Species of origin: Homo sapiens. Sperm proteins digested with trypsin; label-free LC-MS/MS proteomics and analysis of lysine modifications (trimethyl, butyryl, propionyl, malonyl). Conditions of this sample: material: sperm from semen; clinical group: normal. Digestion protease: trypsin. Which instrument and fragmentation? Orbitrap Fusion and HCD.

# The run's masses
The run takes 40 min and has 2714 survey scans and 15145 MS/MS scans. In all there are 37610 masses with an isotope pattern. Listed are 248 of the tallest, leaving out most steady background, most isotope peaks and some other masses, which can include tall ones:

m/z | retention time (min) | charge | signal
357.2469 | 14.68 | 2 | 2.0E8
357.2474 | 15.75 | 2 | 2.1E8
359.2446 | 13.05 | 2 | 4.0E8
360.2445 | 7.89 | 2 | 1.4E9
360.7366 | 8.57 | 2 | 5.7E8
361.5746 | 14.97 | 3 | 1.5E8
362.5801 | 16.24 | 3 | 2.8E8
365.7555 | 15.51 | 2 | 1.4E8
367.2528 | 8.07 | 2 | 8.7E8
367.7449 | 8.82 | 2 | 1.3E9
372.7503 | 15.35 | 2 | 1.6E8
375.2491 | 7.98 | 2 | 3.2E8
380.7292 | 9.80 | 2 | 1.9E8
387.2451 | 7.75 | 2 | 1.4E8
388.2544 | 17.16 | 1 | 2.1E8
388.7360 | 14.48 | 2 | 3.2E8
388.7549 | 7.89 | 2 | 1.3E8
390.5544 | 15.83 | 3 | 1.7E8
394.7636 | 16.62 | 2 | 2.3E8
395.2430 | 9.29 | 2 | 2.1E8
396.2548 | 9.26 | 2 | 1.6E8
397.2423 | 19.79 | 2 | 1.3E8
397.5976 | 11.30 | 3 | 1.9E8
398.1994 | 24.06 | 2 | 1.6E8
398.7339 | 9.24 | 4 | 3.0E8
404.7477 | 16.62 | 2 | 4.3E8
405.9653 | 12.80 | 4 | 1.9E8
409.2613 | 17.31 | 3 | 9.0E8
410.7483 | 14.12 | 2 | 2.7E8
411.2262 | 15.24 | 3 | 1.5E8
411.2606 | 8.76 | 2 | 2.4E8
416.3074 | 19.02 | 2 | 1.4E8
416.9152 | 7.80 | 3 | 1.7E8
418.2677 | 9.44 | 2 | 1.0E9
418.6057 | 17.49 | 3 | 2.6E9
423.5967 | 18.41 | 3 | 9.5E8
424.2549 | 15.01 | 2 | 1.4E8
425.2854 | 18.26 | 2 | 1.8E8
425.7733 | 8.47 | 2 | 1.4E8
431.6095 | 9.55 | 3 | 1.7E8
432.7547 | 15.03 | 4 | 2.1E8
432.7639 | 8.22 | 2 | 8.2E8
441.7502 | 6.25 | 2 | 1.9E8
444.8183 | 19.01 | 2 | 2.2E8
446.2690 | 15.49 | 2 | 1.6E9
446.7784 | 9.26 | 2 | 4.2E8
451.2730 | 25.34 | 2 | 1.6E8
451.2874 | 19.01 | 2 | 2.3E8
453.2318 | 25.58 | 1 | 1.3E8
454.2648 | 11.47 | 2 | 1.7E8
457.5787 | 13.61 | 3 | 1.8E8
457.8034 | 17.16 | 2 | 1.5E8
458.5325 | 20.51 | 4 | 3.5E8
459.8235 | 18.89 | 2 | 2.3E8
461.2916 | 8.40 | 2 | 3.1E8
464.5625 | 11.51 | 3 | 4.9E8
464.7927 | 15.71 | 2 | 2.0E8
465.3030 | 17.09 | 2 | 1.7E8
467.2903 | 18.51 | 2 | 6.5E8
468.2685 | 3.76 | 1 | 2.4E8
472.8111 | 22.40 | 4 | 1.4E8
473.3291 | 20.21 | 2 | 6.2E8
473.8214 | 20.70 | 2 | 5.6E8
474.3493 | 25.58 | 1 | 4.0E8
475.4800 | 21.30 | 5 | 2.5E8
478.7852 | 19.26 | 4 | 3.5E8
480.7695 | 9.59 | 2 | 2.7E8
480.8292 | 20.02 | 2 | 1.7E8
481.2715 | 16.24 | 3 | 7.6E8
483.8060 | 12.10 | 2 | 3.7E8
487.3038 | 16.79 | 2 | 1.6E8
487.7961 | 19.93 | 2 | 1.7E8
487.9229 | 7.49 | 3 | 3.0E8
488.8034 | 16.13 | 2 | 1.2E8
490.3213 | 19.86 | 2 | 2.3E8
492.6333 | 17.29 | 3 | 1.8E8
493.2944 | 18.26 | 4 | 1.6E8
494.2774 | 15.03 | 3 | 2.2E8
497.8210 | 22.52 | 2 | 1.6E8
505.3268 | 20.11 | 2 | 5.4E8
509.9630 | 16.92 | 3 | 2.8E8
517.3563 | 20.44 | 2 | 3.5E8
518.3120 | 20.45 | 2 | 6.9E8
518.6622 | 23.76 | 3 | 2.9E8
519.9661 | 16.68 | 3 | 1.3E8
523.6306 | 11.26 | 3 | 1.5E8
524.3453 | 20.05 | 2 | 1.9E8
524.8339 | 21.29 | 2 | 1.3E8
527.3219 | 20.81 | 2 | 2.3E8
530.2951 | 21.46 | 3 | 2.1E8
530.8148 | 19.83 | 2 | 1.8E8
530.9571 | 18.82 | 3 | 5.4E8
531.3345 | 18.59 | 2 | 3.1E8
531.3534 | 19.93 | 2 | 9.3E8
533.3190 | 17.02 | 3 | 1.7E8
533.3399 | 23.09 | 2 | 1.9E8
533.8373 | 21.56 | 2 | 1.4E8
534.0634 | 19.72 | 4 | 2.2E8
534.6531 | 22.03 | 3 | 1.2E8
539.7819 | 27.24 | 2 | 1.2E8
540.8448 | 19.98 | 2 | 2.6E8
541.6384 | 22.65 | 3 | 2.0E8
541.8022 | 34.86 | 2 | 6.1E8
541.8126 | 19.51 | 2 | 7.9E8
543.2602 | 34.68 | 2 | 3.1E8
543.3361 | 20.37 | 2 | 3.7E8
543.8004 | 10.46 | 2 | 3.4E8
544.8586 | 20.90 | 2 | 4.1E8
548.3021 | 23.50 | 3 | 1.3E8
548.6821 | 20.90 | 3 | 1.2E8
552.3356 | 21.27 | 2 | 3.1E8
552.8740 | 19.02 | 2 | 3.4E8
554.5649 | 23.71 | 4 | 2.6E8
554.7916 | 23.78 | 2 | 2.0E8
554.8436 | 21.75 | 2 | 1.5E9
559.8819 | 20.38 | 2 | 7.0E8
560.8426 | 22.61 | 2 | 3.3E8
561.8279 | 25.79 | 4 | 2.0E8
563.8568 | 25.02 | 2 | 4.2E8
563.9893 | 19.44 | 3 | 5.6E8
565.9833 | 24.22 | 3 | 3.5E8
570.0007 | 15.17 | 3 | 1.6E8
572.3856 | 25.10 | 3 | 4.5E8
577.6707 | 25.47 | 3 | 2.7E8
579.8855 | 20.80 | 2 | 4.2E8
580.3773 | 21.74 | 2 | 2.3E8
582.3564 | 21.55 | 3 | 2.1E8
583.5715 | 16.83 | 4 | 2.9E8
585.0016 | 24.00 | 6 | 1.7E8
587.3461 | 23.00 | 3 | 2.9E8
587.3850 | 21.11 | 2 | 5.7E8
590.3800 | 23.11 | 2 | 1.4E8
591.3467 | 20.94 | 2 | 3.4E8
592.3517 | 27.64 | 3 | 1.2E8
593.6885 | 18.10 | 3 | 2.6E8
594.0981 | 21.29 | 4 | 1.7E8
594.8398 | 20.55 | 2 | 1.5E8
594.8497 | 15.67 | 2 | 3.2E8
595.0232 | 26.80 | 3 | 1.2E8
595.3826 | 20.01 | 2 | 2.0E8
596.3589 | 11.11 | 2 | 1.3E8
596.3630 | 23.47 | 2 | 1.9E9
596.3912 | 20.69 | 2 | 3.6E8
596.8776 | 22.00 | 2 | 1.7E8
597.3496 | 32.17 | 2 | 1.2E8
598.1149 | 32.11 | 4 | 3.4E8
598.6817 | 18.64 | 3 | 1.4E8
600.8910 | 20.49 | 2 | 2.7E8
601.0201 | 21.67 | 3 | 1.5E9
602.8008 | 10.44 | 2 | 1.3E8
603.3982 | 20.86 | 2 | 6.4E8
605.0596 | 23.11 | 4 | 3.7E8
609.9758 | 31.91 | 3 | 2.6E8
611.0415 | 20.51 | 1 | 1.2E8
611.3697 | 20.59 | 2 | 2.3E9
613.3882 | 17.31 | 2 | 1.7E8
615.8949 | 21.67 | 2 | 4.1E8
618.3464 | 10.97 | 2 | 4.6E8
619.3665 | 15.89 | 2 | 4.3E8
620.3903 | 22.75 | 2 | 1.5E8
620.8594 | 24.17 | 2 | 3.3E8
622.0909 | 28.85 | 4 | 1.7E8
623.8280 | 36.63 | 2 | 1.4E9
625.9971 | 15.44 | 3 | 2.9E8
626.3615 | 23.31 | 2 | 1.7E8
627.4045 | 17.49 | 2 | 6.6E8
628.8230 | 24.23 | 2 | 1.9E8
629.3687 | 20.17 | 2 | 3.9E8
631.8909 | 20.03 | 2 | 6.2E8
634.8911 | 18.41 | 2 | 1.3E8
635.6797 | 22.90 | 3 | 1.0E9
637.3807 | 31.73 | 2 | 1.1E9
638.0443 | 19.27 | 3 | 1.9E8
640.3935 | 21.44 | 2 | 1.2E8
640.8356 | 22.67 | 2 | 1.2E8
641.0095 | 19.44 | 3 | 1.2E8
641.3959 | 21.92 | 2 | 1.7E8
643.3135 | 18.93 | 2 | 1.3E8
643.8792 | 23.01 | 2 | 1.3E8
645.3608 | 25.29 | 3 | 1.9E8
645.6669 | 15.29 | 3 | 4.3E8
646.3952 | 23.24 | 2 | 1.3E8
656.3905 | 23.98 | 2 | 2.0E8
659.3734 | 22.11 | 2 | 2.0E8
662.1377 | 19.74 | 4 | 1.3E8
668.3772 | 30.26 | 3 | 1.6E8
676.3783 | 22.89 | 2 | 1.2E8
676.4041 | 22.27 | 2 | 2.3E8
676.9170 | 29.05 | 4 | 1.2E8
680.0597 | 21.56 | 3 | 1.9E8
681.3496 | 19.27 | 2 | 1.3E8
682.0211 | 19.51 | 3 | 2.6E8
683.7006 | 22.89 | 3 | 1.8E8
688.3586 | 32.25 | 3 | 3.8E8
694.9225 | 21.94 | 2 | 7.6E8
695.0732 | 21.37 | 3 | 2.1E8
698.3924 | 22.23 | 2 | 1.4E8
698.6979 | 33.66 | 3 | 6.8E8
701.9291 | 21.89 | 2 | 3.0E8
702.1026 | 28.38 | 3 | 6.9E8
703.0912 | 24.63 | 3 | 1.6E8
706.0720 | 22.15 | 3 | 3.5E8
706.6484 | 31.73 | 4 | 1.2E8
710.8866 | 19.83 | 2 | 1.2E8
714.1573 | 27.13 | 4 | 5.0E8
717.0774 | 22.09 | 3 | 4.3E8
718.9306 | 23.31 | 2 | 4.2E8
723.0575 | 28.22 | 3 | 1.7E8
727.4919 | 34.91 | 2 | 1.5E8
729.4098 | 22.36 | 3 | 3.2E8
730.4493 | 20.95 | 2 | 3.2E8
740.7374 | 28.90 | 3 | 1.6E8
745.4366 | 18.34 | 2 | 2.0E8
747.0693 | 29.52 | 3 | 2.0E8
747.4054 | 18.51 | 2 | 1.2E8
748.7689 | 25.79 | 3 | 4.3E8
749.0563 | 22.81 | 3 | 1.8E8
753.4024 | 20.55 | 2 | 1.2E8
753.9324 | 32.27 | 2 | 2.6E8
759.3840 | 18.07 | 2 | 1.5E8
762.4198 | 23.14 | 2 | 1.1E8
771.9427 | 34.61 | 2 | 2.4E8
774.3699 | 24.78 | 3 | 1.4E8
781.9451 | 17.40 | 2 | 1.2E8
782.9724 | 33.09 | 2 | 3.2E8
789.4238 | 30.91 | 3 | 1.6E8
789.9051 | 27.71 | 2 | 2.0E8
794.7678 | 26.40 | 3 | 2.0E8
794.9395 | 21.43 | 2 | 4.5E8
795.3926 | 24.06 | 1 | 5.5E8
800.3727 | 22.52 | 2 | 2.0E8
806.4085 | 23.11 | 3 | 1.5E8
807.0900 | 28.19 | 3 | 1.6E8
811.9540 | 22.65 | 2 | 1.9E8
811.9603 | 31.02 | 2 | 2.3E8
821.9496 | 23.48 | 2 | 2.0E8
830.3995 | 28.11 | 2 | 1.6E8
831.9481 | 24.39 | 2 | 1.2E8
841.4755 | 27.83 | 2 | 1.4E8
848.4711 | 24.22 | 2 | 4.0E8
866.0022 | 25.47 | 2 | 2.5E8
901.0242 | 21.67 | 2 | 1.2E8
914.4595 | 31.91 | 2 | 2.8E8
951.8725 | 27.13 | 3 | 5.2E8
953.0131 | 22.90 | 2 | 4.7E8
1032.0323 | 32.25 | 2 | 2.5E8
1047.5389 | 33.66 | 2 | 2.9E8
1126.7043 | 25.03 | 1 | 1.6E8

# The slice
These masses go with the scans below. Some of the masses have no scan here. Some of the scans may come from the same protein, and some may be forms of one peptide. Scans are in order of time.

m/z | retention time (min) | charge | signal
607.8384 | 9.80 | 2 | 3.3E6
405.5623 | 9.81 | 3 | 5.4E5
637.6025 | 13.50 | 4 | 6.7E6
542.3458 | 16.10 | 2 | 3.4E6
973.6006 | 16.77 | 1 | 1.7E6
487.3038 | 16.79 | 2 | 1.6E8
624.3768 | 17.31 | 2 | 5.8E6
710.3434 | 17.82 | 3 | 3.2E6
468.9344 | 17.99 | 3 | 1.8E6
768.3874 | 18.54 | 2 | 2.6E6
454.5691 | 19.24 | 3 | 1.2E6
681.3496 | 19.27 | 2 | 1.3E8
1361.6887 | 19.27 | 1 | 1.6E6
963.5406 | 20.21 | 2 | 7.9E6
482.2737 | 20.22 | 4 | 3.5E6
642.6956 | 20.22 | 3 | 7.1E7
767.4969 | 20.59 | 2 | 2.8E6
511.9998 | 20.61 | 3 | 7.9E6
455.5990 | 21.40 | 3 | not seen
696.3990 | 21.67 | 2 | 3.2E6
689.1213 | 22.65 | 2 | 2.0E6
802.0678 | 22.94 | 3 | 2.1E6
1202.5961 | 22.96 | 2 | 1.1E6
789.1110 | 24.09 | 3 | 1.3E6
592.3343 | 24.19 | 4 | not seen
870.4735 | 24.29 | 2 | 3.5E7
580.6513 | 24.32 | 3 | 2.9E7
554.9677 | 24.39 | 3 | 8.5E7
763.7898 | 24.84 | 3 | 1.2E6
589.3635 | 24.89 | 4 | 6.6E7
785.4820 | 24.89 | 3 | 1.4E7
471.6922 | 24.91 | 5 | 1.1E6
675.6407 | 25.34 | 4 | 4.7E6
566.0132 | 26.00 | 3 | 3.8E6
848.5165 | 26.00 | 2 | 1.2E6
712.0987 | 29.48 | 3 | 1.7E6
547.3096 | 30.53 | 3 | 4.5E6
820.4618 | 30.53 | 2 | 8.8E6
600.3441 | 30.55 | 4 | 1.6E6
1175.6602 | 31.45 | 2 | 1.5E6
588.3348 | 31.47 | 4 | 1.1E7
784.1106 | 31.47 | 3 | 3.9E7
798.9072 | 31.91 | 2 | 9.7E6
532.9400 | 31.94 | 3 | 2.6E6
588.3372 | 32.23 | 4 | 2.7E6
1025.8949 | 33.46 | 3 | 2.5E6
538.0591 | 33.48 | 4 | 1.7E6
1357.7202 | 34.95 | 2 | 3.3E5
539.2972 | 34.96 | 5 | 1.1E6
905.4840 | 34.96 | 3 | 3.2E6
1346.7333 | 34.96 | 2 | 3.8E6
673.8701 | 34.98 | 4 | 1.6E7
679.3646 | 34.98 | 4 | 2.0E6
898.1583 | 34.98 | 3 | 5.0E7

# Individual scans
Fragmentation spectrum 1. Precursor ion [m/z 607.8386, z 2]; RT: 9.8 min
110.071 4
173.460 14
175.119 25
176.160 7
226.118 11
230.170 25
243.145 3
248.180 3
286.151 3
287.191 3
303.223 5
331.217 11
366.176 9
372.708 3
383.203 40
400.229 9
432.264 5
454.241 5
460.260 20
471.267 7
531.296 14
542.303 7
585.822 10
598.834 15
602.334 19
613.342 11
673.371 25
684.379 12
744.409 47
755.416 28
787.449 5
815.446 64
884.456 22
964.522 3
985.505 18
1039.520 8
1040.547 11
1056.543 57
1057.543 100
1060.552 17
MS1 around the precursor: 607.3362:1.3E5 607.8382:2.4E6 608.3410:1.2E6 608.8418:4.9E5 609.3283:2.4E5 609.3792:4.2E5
Proposed sequence: (tmt)-TEAAAAAPQR, probability 0.99
From: BAG family molecular chaperone regulator 3 (BAG3, O95817)
Peak assignments:
  175.119 y1
  226.118 PQ internal
  230.170 tag ion
  286.151 y2-NH3
  303.223 a1
  331.217 b1
  383.203 y3-NH3
  400.229 y3
  432.264 a2
  454.241 y4-NH3
  460.260 b2
  471.267 y4
  531.296 b3
  542.303 y5
  598.834 precursor-H2O^2+
  602.334 b4
  613.342 y6
  673.371 b5
  684.379 y7
  744.409 b6
  755.416 y8
  787.449 a7
  815.446 b7
  884.456 y9
  1040.547 b9

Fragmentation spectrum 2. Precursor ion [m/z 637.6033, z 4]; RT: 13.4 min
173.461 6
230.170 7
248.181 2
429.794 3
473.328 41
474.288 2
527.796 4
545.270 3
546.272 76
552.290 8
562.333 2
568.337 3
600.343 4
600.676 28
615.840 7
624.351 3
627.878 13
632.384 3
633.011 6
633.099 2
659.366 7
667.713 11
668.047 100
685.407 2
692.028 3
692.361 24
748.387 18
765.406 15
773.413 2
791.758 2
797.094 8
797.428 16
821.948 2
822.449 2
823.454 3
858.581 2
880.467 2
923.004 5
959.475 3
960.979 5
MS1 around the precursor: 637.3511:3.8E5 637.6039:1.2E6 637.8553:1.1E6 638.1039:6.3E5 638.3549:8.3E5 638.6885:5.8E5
Proposed sequence: unknown

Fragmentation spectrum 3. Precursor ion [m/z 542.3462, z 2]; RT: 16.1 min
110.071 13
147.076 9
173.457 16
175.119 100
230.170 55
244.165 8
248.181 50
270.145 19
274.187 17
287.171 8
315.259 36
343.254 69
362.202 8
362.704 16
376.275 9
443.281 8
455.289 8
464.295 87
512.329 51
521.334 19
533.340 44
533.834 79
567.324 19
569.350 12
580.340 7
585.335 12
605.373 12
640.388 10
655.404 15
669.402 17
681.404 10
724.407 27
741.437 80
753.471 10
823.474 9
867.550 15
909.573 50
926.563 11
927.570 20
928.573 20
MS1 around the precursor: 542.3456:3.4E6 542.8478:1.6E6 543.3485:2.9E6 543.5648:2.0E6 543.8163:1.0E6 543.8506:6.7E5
Proposed sequence: none found

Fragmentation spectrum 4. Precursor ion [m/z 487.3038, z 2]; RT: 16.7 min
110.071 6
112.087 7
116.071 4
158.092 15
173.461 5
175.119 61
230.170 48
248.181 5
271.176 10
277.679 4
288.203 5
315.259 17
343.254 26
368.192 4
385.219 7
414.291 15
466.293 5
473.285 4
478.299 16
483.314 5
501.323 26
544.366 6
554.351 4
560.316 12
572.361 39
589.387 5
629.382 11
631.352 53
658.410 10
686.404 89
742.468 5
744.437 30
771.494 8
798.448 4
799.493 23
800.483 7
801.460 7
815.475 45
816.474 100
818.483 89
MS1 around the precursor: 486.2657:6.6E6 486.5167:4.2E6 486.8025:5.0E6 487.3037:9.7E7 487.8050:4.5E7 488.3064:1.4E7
Proposed sequence: (tmt)-LASANLR, probability 0.99
From: Tektin-4 (TEKT4, Q8WW24)
Peak assignments:
  112.087 imm R-NH3
  158.092 y1-NH3
  175.119 y1
  230.170 tag ion
  271.176 y2-NH3
  288.203 y2
  315.259 a1
  343.254 b1
  385.219 y3-NH3
  414.291 b2
  473.285 y4
  478.299 precursor-H2O^2+
  483.314 b3-H2O
  501.323 b3
  544.366 a4
  554.351 b4-H2O
  560.316 y5
  572.361 b4
  631.352 y6
  658.410 a5
  686.404 b5
  771.494 a6
  799.493 b6

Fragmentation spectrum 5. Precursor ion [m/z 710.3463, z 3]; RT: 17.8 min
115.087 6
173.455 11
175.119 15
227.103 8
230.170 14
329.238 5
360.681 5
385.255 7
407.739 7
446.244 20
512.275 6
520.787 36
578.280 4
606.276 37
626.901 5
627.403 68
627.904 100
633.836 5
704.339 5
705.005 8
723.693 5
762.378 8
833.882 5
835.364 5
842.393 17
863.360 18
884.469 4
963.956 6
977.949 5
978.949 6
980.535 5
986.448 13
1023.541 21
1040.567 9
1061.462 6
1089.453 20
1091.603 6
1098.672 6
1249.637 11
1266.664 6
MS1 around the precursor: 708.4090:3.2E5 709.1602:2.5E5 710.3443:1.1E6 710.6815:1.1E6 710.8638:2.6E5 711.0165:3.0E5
Proposed sequence: (tmt)-TDC(cam)PC(cam)PEPELC(cam)RPIR, probability 0.99
From: Di-N-acetylchitobiase (CTBS, Q01459)
Peak assignments:
  175.119 y1
  227.103 PE internal
  230.170 tag ion
  385.255 y3
  407.739 y6^2+
  446.244 b2
  512.275 y8-NH3^2+
  520.787 y8^2+
  578.280 a3
  606.276 b3
  633.836 y10^2+
  704.339 precursor-H2O^3+
  762.378 y12^2+
  833.882 y13-NH3^2+
  835.364 a5
  842.393 y13^2+
  863.360 b5
  977.949 b14^2+
  1023.541 y8-NH3
  1040.567 y8
  1061.462 a7
  1089.453 b7
  1249.637 y10-NH3
  1266.664 y10

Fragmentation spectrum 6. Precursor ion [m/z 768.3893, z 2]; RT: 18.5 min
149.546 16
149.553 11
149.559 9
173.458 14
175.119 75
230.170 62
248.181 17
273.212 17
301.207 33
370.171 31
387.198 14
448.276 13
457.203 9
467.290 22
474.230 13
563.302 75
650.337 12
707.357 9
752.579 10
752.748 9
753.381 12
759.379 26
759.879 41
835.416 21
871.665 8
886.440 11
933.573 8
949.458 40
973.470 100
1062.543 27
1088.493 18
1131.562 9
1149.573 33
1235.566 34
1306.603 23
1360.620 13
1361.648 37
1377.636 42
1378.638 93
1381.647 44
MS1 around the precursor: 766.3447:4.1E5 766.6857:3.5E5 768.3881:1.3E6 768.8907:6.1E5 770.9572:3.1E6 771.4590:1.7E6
Proposed sequence: (tmt)-AFDSGQNLSPDR, probability 0.99
From: Eukaryotic elongation factor 2 kinase (EEF2K, O00418)
Peak assignments:
  175.119 y1
  230.170 tag ion
  273.212 a1
  301.207 b1
  370.171 y3-NH3
  387.198 y3
  448.276 b2
  457.203 y4-NH3
  474.230 y4
  563.302 b3
  650.337 b4
  707.357 b5
  759.379 precursor-H2O^2+
  759.879 precursor-NH3^2+
  835.416 b6
  886.440 y8
  949.458 b7
  973.470 y9
  1062.543 b8
  1088.493 y10
  1131.562 b9-H2O
  1149.573 b9
  1235.566 y11
  1361.648 b11

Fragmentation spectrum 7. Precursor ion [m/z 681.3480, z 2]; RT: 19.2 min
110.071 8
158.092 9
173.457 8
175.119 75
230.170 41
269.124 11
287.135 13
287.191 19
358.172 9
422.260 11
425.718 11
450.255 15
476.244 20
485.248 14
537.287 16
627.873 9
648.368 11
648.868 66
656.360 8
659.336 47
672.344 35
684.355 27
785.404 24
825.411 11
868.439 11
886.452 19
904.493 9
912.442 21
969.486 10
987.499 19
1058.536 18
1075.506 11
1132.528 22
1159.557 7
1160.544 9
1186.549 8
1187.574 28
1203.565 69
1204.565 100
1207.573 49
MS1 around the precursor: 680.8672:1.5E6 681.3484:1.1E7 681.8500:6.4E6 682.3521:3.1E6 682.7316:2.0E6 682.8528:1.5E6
Proposed sequence: (tmt)-GYSFTTTAER, probability 0.99
From: Actin, cytoplasmic 2 (ACTG1, P63261) (or a close relative)
Peak assignments:
  158.092 y1-NH3
  175.119 y1
  230.170 tag ion
  287.135 y2-NH3
  287.191 b1
  358.172 y3-NH3
  422.260 a2
  450.255 b2
  476.244 y4
  537.287 b3
  656.360 a4
  672.344 precursor-H2O^2+
  684.355 b4
  785.404 b5
  825.411 y7
  868.439 b6-H2O
  886.452 b6
  912.442 y8
  969.486 b7-H2O
  987.499 b7
  1058.536 b8
  1075.506 y9
  1187.574 b9

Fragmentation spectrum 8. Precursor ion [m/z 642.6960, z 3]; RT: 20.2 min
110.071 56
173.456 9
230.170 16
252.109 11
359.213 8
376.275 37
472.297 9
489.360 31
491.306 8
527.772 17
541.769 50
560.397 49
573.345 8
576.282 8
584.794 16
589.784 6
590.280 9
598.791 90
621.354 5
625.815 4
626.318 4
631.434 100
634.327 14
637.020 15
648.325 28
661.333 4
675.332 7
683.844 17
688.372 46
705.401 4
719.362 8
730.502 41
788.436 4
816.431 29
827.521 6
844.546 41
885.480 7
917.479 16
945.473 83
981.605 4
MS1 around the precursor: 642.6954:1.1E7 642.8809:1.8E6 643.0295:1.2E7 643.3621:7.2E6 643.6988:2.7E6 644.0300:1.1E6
Proposed sequence: (tmt)-EITDQEHNVAALK(tmt), probability 0.99
From: Tektin-4 (TEKT4, Q8WW24)
Peak assignments:
  110.071 imm H
  230.170 tag ion
  252.109 HN internal
  359.213 b1
  376.275 y1
  472.297 b2
  489.360 y2
  491.306 y7^2+
  541.769 b7^2+
  560.397 y3
  573.345 b3
  589.784 b8-H2O^2+
  590.280 b8-NH3^2+
  598.791 b8^2+
  631.434 y4
  637.020 precursor-NH3^3+
  648.325 b9^2+
  675.332 b10-NH3^2+
  683.844 b10^2+
  688.372 b4
  719.362 b11^2+
  730.502 y5
  788.436 a5
  816.431 b5
  827.521 y6-NH3
  844.546 y6
  917.479 a6
  945.473 b6
  981.605 y7

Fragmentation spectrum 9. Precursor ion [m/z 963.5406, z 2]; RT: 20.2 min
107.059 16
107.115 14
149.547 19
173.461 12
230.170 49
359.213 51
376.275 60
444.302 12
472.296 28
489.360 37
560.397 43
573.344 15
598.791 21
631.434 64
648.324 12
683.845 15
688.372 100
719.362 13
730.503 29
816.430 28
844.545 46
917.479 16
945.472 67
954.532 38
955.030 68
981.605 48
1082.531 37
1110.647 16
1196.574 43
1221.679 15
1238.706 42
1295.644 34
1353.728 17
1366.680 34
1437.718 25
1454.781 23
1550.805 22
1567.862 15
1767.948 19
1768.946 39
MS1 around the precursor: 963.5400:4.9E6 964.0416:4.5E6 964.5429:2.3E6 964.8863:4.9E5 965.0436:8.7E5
Same neutral mass as scan 8, in a different charge state and at about the same time. The peaks in common include that scan's b11^2+, y1, y2, y3, y4, y5, y6 and y7.
Proposed sequence: (tmt)-EITDQEHNVAALK(tmt), probability 0.99
From: Tektin-4 (TEKT4, Q8WW24)
Peak assignments:
  230.170 tag ion
  359.213 b1
  376.275 y1
  444.302 a2
  472.296 b2
  489.360 y2
  560.397 y3
  573.344 b3
  598.791 b8^2+
  631.434 y4
  648.324 b9^2+
  683.845 b10^2+
  688.372 b4
  719.362 b11^2+
  730.503 y5
  816.430 b5
  844.545 y6
  917.479 a6
  945.472 b6
  954.532 precursor-H2O^2+
  955.030 precursor-NH3^2+
  981.605 y7
  1082.531 b7
  1110.647 y8
  1196.574 b8
  1221.679 y9-NH3
  1238.706 y9
  1295.644 b9
  1353.728 y10
  1366.680 b10
  1437.718 b11
  1454.781 y11
  1550.805 b12
  1567.862 y12

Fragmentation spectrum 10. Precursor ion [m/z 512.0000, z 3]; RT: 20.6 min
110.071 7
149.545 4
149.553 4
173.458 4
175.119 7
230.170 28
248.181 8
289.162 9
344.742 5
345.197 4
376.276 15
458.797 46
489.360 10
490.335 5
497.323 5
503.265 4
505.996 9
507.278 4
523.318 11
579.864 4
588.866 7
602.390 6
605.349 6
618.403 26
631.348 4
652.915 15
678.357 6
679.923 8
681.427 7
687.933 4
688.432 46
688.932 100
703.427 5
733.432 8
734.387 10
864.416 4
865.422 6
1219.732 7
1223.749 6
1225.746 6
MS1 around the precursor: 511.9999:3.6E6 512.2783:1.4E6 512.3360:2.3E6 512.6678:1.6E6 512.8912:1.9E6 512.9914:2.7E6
Proposed sequence: (tmt)-TK(tmt)LDELK(tmt), probability 0.99
From: Nucleobindin-2 (NUCB2, P80303) (or a close relative)
Peak assignments:
  230.170 tag ion
  344.742 b2^2+
  376.276 y1
  458.797 b4^2+
  489.360 y2
  505.996 precursor-H2O^3+
  523.318 b5^2+
  579.864 b6^2+
  602.390 y6^2+
  618.403 y3
  733.432 y4

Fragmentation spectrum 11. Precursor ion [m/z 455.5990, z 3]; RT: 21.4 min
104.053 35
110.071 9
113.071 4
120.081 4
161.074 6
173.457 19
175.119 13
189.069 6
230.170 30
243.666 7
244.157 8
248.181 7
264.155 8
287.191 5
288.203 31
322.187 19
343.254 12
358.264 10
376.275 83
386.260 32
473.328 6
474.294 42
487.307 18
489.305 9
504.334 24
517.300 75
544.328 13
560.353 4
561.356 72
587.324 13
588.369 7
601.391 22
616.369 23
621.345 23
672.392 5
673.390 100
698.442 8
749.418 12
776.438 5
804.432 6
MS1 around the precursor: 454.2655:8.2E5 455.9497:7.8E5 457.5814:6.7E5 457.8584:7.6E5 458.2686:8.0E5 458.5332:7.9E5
Proposed sequence: (tmt)-GVMVGMGQK(tmt), probability 0.99
From: Actin, cytoplasmic 2 (ACTG1, P63261) (or a close relative)
Peak assignments:
  104.053 imm M
  161.074 GM-CO internal
  189.069 GM internal
  230.170 tag ion
  244.157 y2-NH3^2+
  287.191 b1
  358.264 a2
  376.275 y1
  386.260 b2
  487.307 y2-NH3
  489.305 a3
  504.334 y2
  517.300 b3
  544.328 y3-NH3
  561.356 y3
  616.369 b4
  673.390 b5
  749.418 y5
  776.438 a6
  804.432 b6

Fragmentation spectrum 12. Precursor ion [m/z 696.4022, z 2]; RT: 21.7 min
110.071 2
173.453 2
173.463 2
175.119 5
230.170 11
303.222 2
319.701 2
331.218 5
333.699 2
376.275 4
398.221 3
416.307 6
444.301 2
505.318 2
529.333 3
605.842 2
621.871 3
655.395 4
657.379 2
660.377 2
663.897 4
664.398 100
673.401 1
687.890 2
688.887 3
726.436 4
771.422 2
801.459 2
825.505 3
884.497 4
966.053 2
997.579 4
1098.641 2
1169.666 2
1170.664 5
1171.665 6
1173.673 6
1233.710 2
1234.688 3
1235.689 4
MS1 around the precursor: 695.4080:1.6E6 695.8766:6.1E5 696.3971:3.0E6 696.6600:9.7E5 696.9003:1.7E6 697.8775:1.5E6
Proposed sequence: (tmt)-TIM(ox)QAVSQIR, probability 0.90
From: Tektin-4 (TEKT4, Q8WW24)
Peak assignments:
  175.119 y1
  230.170 tag ion
  303.222 a1
  331.218 b1
  416.307 a2
  444.301 b2
  655.395 y6-H2O
  664.398 precursor-CH4SO^2+
  673.401 y6
  687.890 precursor-NH3^2+
  726.436 b5-CH4SO
  801.459 y7
  825.505 b6-CH4SO
  884.497 y8-CH4SO
  997.579 y9-CH4SO

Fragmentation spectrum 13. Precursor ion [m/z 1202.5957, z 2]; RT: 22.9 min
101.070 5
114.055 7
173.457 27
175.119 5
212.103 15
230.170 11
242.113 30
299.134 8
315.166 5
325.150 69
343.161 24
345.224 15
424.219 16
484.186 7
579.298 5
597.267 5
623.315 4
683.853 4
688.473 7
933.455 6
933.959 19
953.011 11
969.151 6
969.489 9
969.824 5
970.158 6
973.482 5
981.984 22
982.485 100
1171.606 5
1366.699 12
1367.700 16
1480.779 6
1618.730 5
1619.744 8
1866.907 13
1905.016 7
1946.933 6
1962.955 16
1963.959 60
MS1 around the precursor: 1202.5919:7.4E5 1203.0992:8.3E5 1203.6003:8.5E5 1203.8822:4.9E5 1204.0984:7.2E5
Proposed sequence: (ac)-AQTVPPC(cam)ELPC(cam)K(tmt)EYDVAR, probability 0.99
From: Tektin-4 (TEKT4, Q8WW24)
Peak assignments:
  101.070 imm Q
  114.055 b1
  175.119 y1
  230.170 tag ion
  242.113 b2
  315.166 a3
  325.150 b3-H2O
  343.161 b3
  345.224 y3
  424.219 b4-H2O
  484.186 PPC(cam)E internal
  597.267 PPC(cam)EL internal
  623.315 y5
  683.853 y9^2+
  933.455 y13^2+
  981.984 y14^2+
  1366.699 y9
  1367.700 y9 isotope
  1962.955 y14

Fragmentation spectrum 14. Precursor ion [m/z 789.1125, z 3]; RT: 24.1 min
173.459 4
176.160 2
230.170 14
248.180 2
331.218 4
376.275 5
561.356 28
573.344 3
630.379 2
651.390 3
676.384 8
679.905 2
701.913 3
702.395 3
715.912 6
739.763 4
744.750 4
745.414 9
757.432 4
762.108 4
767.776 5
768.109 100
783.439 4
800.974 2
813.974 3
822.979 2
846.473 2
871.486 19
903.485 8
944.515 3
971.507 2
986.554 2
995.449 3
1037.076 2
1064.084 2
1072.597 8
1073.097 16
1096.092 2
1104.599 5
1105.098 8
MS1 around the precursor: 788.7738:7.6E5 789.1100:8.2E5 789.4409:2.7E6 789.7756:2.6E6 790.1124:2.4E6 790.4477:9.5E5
Proposed sequence: (tmt)-TIEELEK(tmt)EM(ox)LNGQK(tmt), probability 0.99
From: Glycerol-3-phosphate dehydrogenase 1-like protein (GPD1L, Q8N335)
Peak assignments:
  230.170 tag ion
  331.218 b1
  376.275 y1
  561.356 y3
  573.344 b3
  651.390 b7^2+
  702.395 b4
  715.912 b8^2+
  767.776 precursor-CH4SO^3+
  783.439 precursor-NH3^3+
  944.515 b6

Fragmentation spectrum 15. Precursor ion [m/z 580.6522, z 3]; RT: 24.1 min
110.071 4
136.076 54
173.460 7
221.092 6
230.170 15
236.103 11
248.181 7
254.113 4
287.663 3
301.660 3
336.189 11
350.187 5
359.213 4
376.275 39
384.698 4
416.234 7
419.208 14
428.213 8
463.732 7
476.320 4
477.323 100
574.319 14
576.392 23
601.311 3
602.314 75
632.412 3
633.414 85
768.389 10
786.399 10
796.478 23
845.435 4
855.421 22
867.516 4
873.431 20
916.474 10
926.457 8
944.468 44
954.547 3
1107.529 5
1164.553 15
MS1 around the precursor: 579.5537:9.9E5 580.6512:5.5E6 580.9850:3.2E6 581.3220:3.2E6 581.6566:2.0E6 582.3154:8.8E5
Proposed sequence: (tmt)-EGWPSSAYGVTK(tmt), probability 0.99
From: Carbonyl reductase [NADPH] 1 (CBR1, P16152)
Peak assignments:
  136.076 imm Y
  221.092 YG internal
  230.170 tag ion
  359.213 b1
  376.275 y1
  416.234 b2
  477.323 y2
  574.319 a3
  576.392 y3
  602.314 b3
  633.414 y4
  768.389 b5-H2O
  786.399 b5
  796.478 y5
  845.435 a6
  855.421 b6-H2O
  867.516 y6
  873.431 b6
  916.474 a7
  926.457 b7-H2O
  944.468 b7
  954.547 y7
  1107.529 b8
  1164.553 b9

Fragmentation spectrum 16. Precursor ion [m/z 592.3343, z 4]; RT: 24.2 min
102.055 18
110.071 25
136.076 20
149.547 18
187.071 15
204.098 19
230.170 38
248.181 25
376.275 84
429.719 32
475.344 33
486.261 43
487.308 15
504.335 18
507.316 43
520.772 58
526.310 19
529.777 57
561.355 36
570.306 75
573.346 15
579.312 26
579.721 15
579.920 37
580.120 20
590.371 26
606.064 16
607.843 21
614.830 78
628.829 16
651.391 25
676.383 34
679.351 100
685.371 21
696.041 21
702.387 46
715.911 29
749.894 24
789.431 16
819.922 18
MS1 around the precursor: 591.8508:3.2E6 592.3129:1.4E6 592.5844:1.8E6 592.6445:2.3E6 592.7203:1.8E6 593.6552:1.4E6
Compared with scan 14, the neutral mass is about 0.99 Da heavier. Recurring here: scan 14's b3, b4, b7^2+, b8^2+, y1 and y3.
Proposed sequence: (tmt)-TIEELEK(tmt)EM(ox)LN(deam)GQK(tmt), probability 0.99
From: Glycerol-3-phosphate dehydrogenase 1-like protein (GPD1L, Q8N335)
Peak assignments:
  102.055 imm E
  230.170 tag ion
  376.275 y1
  487.308 y2-NH3
  504.335 y2
  561.355 y3
  573.346 b3
  651.391 b7^2+
  676.383 y4
  702.387 b4
  715.911 b8^2+
  789.431 b9^2+

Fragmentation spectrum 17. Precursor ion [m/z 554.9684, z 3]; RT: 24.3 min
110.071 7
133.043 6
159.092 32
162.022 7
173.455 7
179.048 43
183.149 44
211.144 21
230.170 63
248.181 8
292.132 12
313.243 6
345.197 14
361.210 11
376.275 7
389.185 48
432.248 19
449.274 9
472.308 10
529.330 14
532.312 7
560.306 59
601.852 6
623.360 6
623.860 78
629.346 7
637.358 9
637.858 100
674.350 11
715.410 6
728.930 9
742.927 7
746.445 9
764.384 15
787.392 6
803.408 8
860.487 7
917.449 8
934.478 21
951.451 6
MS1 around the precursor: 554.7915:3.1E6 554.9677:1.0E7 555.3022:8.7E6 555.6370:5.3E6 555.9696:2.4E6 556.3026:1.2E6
Proposed sequence: unknown

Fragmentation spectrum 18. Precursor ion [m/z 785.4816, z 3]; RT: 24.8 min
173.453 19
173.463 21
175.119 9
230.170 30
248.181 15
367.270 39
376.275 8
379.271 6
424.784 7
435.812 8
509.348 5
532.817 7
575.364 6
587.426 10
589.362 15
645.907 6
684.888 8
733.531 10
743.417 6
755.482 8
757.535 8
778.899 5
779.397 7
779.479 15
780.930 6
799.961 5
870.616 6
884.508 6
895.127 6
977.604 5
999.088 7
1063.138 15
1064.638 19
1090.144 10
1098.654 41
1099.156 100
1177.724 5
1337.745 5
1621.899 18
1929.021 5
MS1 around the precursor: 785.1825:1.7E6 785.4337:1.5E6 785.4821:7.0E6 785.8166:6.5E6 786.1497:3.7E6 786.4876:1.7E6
Proposed sequence: (tmt)-K(tmt)AVLFC(cam)LSEDK(tmt)K(tmt), probability 0.99
From: Cofilin-1 (CFL1, P23528)
Peak assignments:
  230.170 tag ion
  367.270 y2^2+
  376.275 y1
  379.271 b3^2+
  424.784 y3^2+
  435.812 b4^2+
  509.348 b5^2+
  532.817 y5^2+
  587.426 b1
  589.362 b6^2+
  645.907 b7^2+
  733.531 y2
  757.535 b3
  779.479 precursor-H2O^3+
  870.616 b4
  884.508 y11^2+
  977.604 y4
  1064.638 y5
  1177.724 b6
  1337.745 y7
  1621.899 b10

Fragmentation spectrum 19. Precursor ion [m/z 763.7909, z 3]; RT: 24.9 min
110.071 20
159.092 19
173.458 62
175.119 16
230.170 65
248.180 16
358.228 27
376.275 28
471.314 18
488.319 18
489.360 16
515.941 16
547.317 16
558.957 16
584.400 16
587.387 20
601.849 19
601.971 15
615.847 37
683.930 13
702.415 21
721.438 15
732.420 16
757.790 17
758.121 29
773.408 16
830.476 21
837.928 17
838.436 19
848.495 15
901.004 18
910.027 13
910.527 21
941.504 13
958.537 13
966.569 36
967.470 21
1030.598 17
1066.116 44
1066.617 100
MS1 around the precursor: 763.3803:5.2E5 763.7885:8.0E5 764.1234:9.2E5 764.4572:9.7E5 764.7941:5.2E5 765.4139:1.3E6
Proposed sequence: (tmt)-QIILEK(tmt)EETEELK(tmt), probability 0.99
From: X-ray repair cross-complementing protein 6 (XRCC6, P12956)
Peak assignments:
  230.170 tag ion
  358.228 b1
  376.275 y1
  471.314 b2
  489.360 y2
  584.400 b3
  721.438 b8^2+
  732.420 y8^2+
  757.790 precursor-H2O^3+
  758.121 precursor-NH3^3+
  830.476 y5-H2O
  848.495 y5
  901.004 b11^2+
  910.027 y11^2+
  910.527 y11^2+ isotope
  966.569 y12^2+

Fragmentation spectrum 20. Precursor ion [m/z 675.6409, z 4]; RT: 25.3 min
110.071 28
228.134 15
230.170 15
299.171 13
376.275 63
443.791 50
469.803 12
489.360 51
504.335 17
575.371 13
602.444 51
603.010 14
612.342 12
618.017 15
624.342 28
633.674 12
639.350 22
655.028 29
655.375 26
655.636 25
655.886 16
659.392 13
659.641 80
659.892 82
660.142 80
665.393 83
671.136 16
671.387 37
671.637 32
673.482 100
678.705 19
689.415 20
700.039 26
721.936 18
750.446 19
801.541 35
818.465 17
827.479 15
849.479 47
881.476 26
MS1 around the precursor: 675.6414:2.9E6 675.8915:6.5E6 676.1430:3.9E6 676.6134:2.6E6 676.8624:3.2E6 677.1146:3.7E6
Proposed sequence: (tmt)-AK(tmt)LDSLQDIGM(ox)DHQALLK(tmt), probability 0.99
From: Nucleobindin-2 (NUCB2, P80303)
Peak assignments:
  110.071 imm H
  230.170 tag ion
  376.275 y1
  443.791 b4^2+
  469.803 y6^2+
  489.360 y2
  602.444 y3
  633.674 b13^3+
  659.641 precursor-CH4SO^4+
  659.892 precursor-CH4SO^4+ isotope
  660.142 precursor-CH4SO^4+ 2nd isotope
  665.393 b8^2+
  671.136 precursor-H2O^4+
  671.387 precursor-NH3^4+
  671.637 precursor-NH3^4+ isotope
  673.482 y4
  700.039 b15^3+
  721.936 b9^2+
  750.446 b10^2+
  801.541 y5
  881.476 b12^2+

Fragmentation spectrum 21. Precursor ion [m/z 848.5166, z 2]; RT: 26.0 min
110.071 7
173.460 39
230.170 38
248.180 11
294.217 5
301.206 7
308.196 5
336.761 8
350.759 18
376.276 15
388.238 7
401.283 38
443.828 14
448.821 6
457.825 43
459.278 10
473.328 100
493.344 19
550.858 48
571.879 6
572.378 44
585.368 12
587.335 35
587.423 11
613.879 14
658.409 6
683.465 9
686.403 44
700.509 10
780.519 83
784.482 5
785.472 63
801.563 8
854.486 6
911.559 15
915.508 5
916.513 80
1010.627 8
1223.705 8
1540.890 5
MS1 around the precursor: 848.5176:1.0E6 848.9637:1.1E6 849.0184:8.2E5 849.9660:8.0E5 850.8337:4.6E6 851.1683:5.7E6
Proposed sequence: (tmt)-ASAQVVMPPIPK(tmt), probability 0.99
From: Protein FAM78A (FAM78A, Q5JUQ0)
Peak assignments:
  230.170 tag ion
  301.206 b1
  308.196 PPI internal
  376.276 y1
  388.238 b2
  459.278 b3
  473.328 y2
  587.335 b4
  658.409 a5
  683.465 y4
  686.403 b5
  780.519 y5
  785.472 b6
  911.559 y6
  916.513 b7
  1010.627 y7
  1223.705 b10

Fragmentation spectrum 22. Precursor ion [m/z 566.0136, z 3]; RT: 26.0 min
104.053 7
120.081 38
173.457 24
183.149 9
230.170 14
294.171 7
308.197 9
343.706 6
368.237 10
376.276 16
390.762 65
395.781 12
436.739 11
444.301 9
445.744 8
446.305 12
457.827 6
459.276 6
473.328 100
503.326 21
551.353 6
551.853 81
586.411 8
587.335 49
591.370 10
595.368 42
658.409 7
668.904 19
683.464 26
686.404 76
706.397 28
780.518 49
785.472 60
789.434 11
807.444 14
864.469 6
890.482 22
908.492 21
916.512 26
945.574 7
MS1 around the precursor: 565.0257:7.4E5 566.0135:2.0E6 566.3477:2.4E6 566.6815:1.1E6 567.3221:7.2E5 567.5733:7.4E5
Same neutral mass as scan 21, at another charge and at about the same time. Recurring here: scan 21's b4, b5, b6, b7, y1, y2, y4 and y5.
Proposed sequence: (tmt)-ASAQVVMPPIPK(tmt), probability 0.99
From: Protein FAM78A (FAM78A, Q5JUQ0)
Peak assignments:
  104.053 imm M
  230.170 tag ion
  308.197 PPI internal
  376.276 y1
  390.762 y5^2+
  459.276 b3
  473.328 y2
  586.411 y3
  587.335 b4
  658.409 a5
  683.464 y4
  686.404 b5
  780.518 y5
  785.472 b6
  916.512 b7

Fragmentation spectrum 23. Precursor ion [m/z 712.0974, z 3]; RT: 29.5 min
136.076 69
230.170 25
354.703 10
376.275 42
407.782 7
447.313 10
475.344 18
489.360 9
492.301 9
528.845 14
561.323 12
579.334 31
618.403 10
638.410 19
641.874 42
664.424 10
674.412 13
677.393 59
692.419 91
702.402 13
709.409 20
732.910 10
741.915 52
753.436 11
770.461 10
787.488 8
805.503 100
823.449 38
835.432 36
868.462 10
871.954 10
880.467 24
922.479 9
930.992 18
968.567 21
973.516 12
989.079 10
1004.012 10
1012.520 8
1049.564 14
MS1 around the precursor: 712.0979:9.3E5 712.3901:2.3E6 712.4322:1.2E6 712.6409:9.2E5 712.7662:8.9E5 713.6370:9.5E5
Proposed sequence: (tmt)-K(tmt)NLIEMSELEIK(tmt), probability 0.90
From: Sorting nexin-5 (SNX5, Q9Y5X3)
Peak assignments:
  230.170 tag ion
  376.275 y1
  407.782 b3^2+
  489.360 y2
  528.845 b5^2+
  618.403 y3
  702.402 b8^2+

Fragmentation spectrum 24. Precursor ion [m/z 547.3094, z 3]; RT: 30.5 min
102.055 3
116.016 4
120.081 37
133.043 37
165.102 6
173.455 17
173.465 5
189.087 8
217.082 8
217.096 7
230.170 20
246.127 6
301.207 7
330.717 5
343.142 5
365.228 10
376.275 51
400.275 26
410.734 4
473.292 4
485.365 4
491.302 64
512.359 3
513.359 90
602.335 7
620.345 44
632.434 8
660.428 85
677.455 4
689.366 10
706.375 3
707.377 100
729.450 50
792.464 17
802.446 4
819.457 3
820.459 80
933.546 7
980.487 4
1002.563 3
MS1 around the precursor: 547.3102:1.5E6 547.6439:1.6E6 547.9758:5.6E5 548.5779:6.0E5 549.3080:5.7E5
Proposed sequence: (tmt)-AVLFC(cam)LSEDK(tmt), probability 0.99
From: Cofilin-1 (CFL1, P23528)
Peak assignments:
  102.055 imm E
  120.081 imm F
  133.043 imm C(cam)
  189.087 SE-CO internal
  217.082 SE internal
  230.170 tag ion
  301.207 b1
  376.275 y1
  400.275 b2
  410.734 y5^2+
  473.292 y2-H2O
  485.365 a3
  491.302 y2
  513.359 b3
  602.335 y3-H2O
  620.345 y3
  632.434 a4
  660.428 b4
  689.366 y4-H2O
  707.377 y4
  792.464 a5
  802.446 b5-H2O
  820.459 b5
  933.546 b6
  980.487 y6
  1002.563 b7-H2O

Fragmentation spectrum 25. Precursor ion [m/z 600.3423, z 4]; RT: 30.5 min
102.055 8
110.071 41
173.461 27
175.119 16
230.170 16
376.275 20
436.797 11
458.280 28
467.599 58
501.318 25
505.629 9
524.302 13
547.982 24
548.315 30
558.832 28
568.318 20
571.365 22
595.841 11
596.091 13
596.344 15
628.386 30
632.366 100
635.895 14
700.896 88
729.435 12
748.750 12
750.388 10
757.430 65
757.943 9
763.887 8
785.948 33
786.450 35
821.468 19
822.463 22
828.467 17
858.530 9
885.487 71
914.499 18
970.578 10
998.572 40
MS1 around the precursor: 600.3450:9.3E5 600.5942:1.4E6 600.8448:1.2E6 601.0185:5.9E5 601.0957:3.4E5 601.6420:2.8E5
Proposed sequence: (tmt)-DILGEAGLHFDELNK(tmt)LR, probability 0.99
From: Intraflagellar transport protein 20 homolog (IFT20, Q8IY31)
Peak assignments:
  102.055 imm E
  110.071 imm H
  175.119 y1
  230.170 tag ion
  436.797 y5^2+
  458.280 b2
  467.599 y9^3+
  501.318 y6^2+
  524.302 y11^3+
  547.982 y12^3+
  548.315 y12^3+ isotope
  558.832 y7^2+
  568.318 b9^2+
  571.365 b3
  595.841 precursor-H2O^4+
  596.091 precursor-NH3^4+
  596.344 precursor-NH3^4+ isotope
  628.386 b4
  632.366 y8^2+
  700.896 y9^2+
  729.435 a5
  757.430 b5
  763.887 b12^2+
  785.948 y11^2+
  786.450 y11^2+ isotope
  821.468 y12^2+
  828.467 b6
  885.487 b7
  914.499 y14^2+
  970.578 a8
  998.572 b8

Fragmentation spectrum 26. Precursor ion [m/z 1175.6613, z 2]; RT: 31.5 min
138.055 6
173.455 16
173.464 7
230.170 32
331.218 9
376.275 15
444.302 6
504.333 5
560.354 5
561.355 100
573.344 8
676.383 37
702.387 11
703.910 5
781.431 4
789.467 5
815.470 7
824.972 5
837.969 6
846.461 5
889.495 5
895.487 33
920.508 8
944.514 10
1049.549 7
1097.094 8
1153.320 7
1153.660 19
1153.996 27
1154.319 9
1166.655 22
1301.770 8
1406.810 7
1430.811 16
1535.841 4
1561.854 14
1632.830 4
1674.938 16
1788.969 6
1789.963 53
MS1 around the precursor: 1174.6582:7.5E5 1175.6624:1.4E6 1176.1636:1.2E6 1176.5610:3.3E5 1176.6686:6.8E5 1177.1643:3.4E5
Relative to scan 16, this peptide measures about 16.00 Da lighter. The peaks in common include scan 16's b3, b4, y1, y2, y3 and y4. Shifted by that mass, divided by the ion's charge: that scan's b9^2+ to 781.431.
Proposed sequence: (tmt)-TIEELEK(tmt)EMLN(deam)GQK(tmt), probability 0.99
From: Glycerol-3-phosphate dehydrogenase 1-like protein (GPD1L, Q8N335)
Peak assignments:
  230.170 tag ion
  331.218 b1
  376.275 y1
  444.302 b2
  504.333 y2
  561.355 y3
  573.344 b3
  676.383 y4
  702.387 b4
  703.910 y8^2+
  781.431 b9^2+
  789.467 y5
  815.470 b5
  824.972 y10^2+
  837.969 b10^2+
  889.495 y11^2+
  895.487 b11^2+
  920.508 y6
  944.514 b6
  1049.549 y7
  1166.655 precursor-H2O^2+
  1301.770 b7
  1406.810 y8
  1430.811 b8
  1535.841 y9
  1561.854 b9
  1674.938 b10
  1789.963 b11

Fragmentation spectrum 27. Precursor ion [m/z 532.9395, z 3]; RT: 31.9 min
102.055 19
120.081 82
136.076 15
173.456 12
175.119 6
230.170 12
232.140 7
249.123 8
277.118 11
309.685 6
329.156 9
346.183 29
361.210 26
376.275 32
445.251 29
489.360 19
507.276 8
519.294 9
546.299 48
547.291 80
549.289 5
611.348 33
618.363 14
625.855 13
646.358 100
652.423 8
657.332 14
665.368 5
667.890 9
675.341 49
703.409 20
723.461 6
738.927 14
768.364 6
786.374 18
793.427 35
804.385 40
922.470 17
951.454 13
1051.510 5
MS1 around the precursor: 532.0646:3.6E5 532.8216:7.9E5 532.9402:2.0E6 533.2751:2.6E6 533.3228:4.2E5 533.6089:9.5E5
Proposed sequence: (tmt)-MWVFEETVNGR, probability 0.99
From: Glycerol-3-phosphate dehydrogenase 1-like protein (GPD1L, Q8N335)
Peak assignments:
  102.055 imm E
  120.081 imm F
  175.119 y1
  230.170 tag ion
  232.140 y2
  249.123 FE-CO internal
  277.118 FE internal
  329.156 y3-NH3
  346.183 y3
  361.210 b1
  445.251 y4
  519.294 a2
  546.299 y5
  547.291 b2
  618.363 a3
  646.358 b3
  657.332 y6-H2O
  675.341 y6
  786.374 y7-H2O
  793.427 b4
  804.385 y7
  922.470 b5
  951.454 y8
  1051.510 b6

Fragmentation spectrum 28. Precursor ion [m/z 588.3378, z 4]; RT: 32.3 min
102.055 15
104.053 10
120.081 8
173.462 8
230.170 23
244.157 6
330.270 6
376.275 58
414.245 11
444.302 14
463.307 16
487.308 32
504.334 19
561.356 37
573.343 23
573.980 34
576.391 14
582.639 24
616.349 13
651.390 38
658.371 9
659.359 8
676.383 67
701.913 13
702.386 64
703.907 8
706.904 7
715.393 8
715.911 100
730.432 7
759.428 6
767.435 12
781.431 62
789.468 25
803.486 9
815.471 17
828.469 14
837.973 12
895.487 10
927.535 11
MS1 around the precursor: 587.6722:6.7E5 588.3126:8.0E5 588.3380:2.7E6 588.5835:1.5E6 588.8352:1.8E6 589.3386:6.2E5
Same neutral mass as scan 26, in a different charge state. Recurring here: that scan's b10^2+, b11^2+, y1, y2, y3, y4, y5 and y8^2+.
Proposed sequence: (tmt)-TIEELEK(tmt)EMLN(deam)GQK(tmt), probability 0.99
From: Glycerol-3-phosphate dehydrogenase 1-like protein (GPD1L, Q8N335)
Peak assignments:
  102.055 imm E
  104.053 imm M
  230.170 tag ion
  244.157 y2-NH3^2+
  376.275 y1
  444.302 b2
  487.308 y2-NH3
  504.334 y2
  561.356 y3
  573.343 b3
  616.349 EK(tmt)E internal
  651.390 b7^2+
  658.371 y4-H2O
  659.359 y4-NH3
  676.383 y4
  702.386 b4
  703.907 y8^2+
  706.904 b8-H2O^2+
  715.911 b8^2+
  759.428 y9-H2O^2+
  781.431 b9^2+
  789.468 y5
  815.471 b5
  837.973 b10^2+
  895.487 b11^2+

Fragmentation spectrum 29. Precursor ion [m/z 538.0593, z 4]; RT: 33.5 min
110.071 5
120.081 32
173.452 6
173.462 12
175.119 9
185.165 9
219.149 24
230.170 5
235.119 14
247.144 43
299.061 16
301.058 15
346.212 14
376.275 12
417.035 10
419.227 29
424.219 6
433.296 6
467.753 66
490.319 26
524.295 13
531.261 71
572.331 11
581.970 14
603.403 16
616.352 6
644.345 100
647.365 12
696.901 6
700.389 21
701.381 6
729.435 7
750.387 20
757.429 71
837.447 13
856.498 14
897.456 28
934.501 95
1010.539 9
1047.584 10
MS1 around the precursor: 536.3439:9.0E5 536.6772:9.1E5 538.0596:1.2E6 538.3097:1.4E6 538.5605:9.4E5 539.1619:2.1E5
Proposed sequence: (tmt)-DADLLVFVIPHQFIHR, probability 0.99
From: Glycerol-3-phosphate dehydrogenase 1-like protein (GPD1L, Q8N335)
Peak assignments:
  110.071 imm H
  120.081 imm F
  175.119 y1
  219.149 VF-CO internal
  230.170 tag ion
  235.119 PH internal
  247.144 VF internal
  346.212 VFV internal
  419.227 y6^2+
  467.753 y7^2+
  524.295 y8^2+
  531.261 b3
  572.331 y4
  616.352 a4
  644.345 b4
  647.365 y10^2+
  696.901 y11^2+
  700.389 y5
  729.435 a5
  757.429 b5
  837.447 y6
  856.498 b6
  934.501 y7
  1047.584 y8

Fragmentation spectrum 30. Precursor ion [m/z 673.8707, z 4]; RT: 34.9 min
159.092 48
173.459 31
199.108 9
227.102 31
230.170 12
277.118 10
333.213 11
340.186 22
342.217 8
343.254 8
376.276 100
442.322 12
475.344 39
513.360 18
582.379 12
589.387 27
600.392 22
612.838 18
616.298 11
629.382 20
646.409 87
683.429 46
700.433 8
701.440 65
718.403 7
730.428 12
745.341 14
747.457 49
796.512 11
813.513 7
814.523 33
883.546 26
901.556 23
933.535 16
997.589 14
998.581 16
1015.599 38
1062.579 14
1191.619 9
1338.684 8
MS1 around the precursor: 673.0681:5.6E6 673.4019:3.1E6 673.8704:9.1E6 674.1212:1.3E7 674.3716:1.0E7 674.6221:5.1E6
Proposed sequence: (tmt)-IVASTLSNPELFEEWTGNVK(tmt), probability 0.99
From: Aspartate aminotransferase, cytoplasmic (GOT1, P17174)
Peak assignments:
  159.092 imm W
  199.108 PE-CO internal
  227.102 PE internal
  230.170 tag ion
  277.118 FE internal
  340.186 PEL internal
  343.254 b1
  376.276 y1
  442.322 b2
  475.344 y2
  513.360 b3
  582.379 b4-H2O
  589.387 y3
  600.392 b4
  616.298 PELFE internal
  629.382 y4-NH3
  646.409 y4
  683.429 b5-H2O
  701.440 b5
  730.428 y5-NH3
  745.341 PELFEE internal
  747.457 y5
  796.512 b6-H2O
  814.523 b6
  883.546 b7-H2O
  901.556 b7
  933.535 y6
  997.589 b8-H2O
  998.581 b8-NH3
  1015.599 b8
  1062.579 y7
  1191.619 y8
  1338.684 y9

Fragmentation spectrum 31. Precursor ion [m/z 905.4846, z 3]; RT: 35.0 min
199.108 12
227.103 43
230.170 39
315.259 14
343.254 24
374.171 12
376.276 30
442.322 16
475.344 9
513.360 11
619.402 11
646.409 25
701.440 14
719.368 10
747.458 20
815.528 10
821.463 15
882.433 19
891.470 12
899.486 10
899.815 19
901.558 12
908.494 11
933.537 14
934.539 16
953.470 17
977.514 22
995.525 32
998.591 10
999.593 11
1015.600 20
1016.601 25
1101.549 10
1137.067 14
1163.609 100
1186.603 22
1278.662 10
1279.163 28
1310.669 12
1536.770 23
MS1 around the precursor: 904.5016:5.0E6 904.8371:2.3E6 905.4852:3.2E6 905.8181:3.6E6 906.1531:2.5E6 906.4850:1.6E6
Against scan 30, the neutral mass is about 21.98 Da heavier. Recurring here: scan 30's b5, b7, b8, y1, y2, y4, y5 and y6.
Proposed sequence: (tmt)-IVASTLSNPELFEEWTGNVK(tmt) with a sodium ion in place of a proton (+21.982 Da) (unlocalised), probability 0.90
From: Aspartate aminotransferase, cytoplasmic (GOT1, P17174)
Peak assignments:
  230.170 tag ion
  315.259 a1
  343.254 b1
  376.276 y1
  442.322 b2
  475.344 y2
  513.360 b3
  646.409 y4
  701.440 b5
  747.458 y5
  899.486 precursor-H2O^3+
  899.815 precursor-NH3^3+
  901.558 b7
  933.537 y6
  934.539 y6 isotope
  1015.600 b8
  1016.601 b8 isotope
  1101.549 y17^2+
  1137.067 y18^2+
  1186.603 y19^2+

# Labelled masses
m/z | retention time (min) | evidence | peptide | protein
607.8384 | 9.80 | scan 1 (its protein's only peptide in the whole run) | (tmt)-TEAAAAAPQR | BAG3 (rests on one peptide)
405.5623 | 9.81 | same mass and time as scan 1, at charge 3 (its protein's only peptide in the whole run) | (tmt)-TEAAAAAPQR | BAG3 (rests on one peptide)
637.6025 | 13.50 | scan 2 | no label | -
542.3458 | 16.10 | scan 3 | no label | -
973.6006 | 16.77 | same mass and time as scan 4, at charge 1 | (tmt)-LASANLR | TEKT4
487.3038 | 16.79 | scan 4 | (tmt)-LASANLR | TEKT4
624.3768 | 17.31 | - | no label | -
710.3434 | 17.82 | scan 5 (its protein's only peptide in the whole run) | (tmt)-TDC(cam)PC(cam)PEPELC(cam)RPIR | CTBS (rests on one peptide)
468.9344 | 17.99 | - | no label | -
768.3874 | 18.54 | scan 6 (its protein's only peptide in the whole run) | (tmt)-AFDSGQNLSPDR | EEF2K (rests on one peptide)
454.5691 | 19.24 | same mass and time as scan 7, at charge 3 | (tmt)-GYSFTTTAER | ACTG1 (or a close relative)
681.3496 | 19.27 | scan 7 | (tmt)-GYSFTTTAER | ACTG1 (or a close relative)
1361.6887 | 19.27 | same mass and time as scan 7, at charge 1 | (tmt)-GYSFTTTAER | ACTG1 (or a close relative)
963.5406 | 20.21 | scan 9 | (tmt)-EITDQEHNVAALK(tmt) | TEKT4
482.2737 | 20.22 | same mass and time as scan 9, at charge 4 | (tmt)-EITDQEHNVAALK(tmt) | TEKT4
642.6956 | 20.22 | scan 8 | (tmt)-EITDQEHNVAALK(tmt) | TEKT4
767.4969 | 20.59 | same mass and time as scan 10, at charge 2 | (tmt)-TK(tmt)LDELK(tmt) | NUCB2 (or a close relative)
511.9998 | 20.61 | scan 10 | (tmt)-TK(tmt)LDELK(tmt) | NUCB2 (or a close relative)
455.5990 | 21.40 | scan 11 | (tmt)-GVMVGMGQK(tmt) | ACTG1 (or a close relative)
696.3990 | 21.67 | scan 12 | (tmt)-TIM(ox)QAVSQIR | TEKT4
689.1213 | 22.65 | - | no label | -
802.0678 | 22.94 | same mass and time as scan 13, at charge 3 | (ac)-AQTVPPC(cam)ELPC(cam)K(tmt)EYDVAR | TEKT4
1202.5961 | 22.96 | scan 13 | (ac)-AQTVPPC(cam)ELPC(cam)K(tmt)EYDVAR | TEKT4
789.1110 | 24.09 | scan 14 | (tmt)-TIEELEK(tmt)EM(ox)LNGQK(tmt) | GPD1L
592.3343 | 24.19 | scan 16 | (tmt)-TIEELEK(tmt)EM(ox)LN(deam)GQK(tmt) | GPD1L
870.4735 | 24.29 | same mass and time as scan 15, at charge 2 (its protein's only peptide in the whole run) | (tmt)-EGWPSSAYGVTK(tmt) | CBR1 (rests on one peptide)
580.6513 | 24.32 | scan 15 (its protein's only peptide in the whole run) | (tmt)-EGWPSSAYGVTK(tmt) | CBR1 (rests on one peptide)
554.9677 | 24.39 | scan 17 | no label | -
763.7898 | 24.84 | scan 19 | (tmt)-QIILEK(tmt)EETEELK(tmt) | XRCC6
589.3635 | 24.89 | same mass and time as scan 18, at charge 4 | (tmt)-K(tmt)AVLFC(cam)LSEDK(tmt)K(tmt) | CFL1
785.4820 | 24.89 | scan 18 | (tmt)-K(tmt)AVLFC(cam)LSEDK(tmt)K(tmt) | CFL1
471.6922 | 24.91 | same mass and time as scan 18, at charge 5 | (tmt)-K(tmt)AVLFC(cam)LSEDK(tmt)K(tmt) | CFL1
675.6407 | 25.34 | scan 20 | (tmt)-AK(tmt)LDSLQDIGM(ox)DHQALLK(tmt) | NUCB2
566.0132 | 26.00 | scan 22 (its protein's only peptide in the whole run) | (tmt)-ASAQVVMPPIPK(tmt) | FAM78A (rests on one peptide)
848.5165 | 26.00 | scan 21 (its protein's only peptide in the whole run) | (tmt)-ASAQVVMPPIPK(tmt) | FAM78A (rests on one peptide)
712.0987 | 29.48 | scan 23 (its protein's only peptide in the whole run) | (tmt)-K(tmt)NLIEMSELEIK(tmt) | SNX5 (rests on one peptide)
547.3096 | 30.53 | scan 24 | (tmt)-AVLFC(cam)LSEDK(tmt) | CFL1
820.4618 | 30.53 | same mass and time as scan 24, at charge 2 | (tmt)-AVLFC(cam)LSEDK(tmt) | CFL1
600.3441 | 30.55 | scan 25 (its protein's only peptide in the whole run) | (tmt)-DILGEAGLHFDELNK(tmt)LR | IFT20 (rests on one peptide)
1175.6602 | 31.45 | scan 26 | (tmt)-TIEELEK(tmt)EMLN(deam)GQK(tmt) | GPD1L
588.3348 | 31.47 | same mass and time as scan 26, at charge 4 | (tmt)-TIEELEK(tmt)EMLN(deam)GQK(tmt) | GPD1L
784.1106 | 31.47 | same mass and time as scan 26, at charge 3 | (tmt)-TIEELEK(tmt)EMLN(deam)GQK(tmt) | GPD1L
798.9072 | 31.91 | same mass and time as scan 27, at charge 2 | (tmt)-MWVFEETVNGR | GPD1L
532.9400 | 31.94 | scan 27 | (tmt)-MWVFEETVNGR | GPD1L
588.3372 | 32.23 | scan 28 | (tmt)-TIEELEK(tmt)EMLN(deam)GQK(tmt) | GPD1L
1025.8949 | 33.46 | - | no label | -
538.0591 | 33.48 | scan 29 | (tmt)-DADLLVFVIPHQFIHR | GPD1L
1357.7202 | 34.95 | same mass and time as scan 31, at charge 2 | (tmt)-IVASTLSNPELFEEWTGNVK(tmt), carrying a sodium ion in place of a proton (+21.982 Da) at an undetermined site | GOT1
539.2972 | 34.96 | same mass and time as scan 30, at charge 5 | (tmt)-IVASTLSNPELFEEWTGNVK(tmt) | GOT1
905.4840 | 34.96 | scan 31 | (tmt)-IVASTLSNPELFEEWTGNVK(tmt) and a sodium ion in place of a proton (+21.982 Da), position not fixed by the fragments | GOT1
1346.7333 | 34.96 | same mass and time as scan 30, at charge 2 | (tmt)-IVASTLSNPELFEEWTGNVK(tmt) | GOT1
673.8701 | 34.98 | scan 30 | (tmt)-IVASTLSNPELFEEWTGNVK(tmt) | GOT1
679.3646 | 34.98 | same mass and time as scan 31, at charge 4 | (tmt)-IVASTLSNPELFEEWTGNVK(tmt) plus a sodium ion in place of a proton (+21.982 Da), site not determined | GOT1
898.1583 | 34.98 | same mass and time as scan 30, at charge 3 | (tmt)-IVASTLSNPELFEEWTGNVK(tmt) | GOT1

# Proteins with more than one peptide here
- Scans 4, 8, 9, 12 and 13: 4 peptides of Tektin-4 (TEKT4, Q8WW24). These scans cover residues 2-19, 181-190, 261-267 and 316-328 of its 435 residues.
- Scans 7 and 11: 2 peptides of Actin, cytoplasmic 2 (ACTG1, P63261). These scans cover residues 42-50 and 197-206 of its 375 residues. Each could also come from a close relative.
- Scans 10 and 20: 2 peptides of Nucleobindin-2 (NUCB2, P80303). These scans cover residues 101-107 and 120-137 of its 420 residues. 1 of the peptides could also come from a close relative.
- Scans 14, 16, 26, 27, 28 and 29: 3 peptides of Glycerol-3-phosphate dehydrogenase 1-like protein (GPD1L, Q8N335). These scans cover residues 40-50, 87-102 and 285-298 of its 351 residues.
- Scans 18 and 24: 2 peptides of Cofilin-1 (CFL1, P23528). These scans cover residues 34-45 of its 166 residues.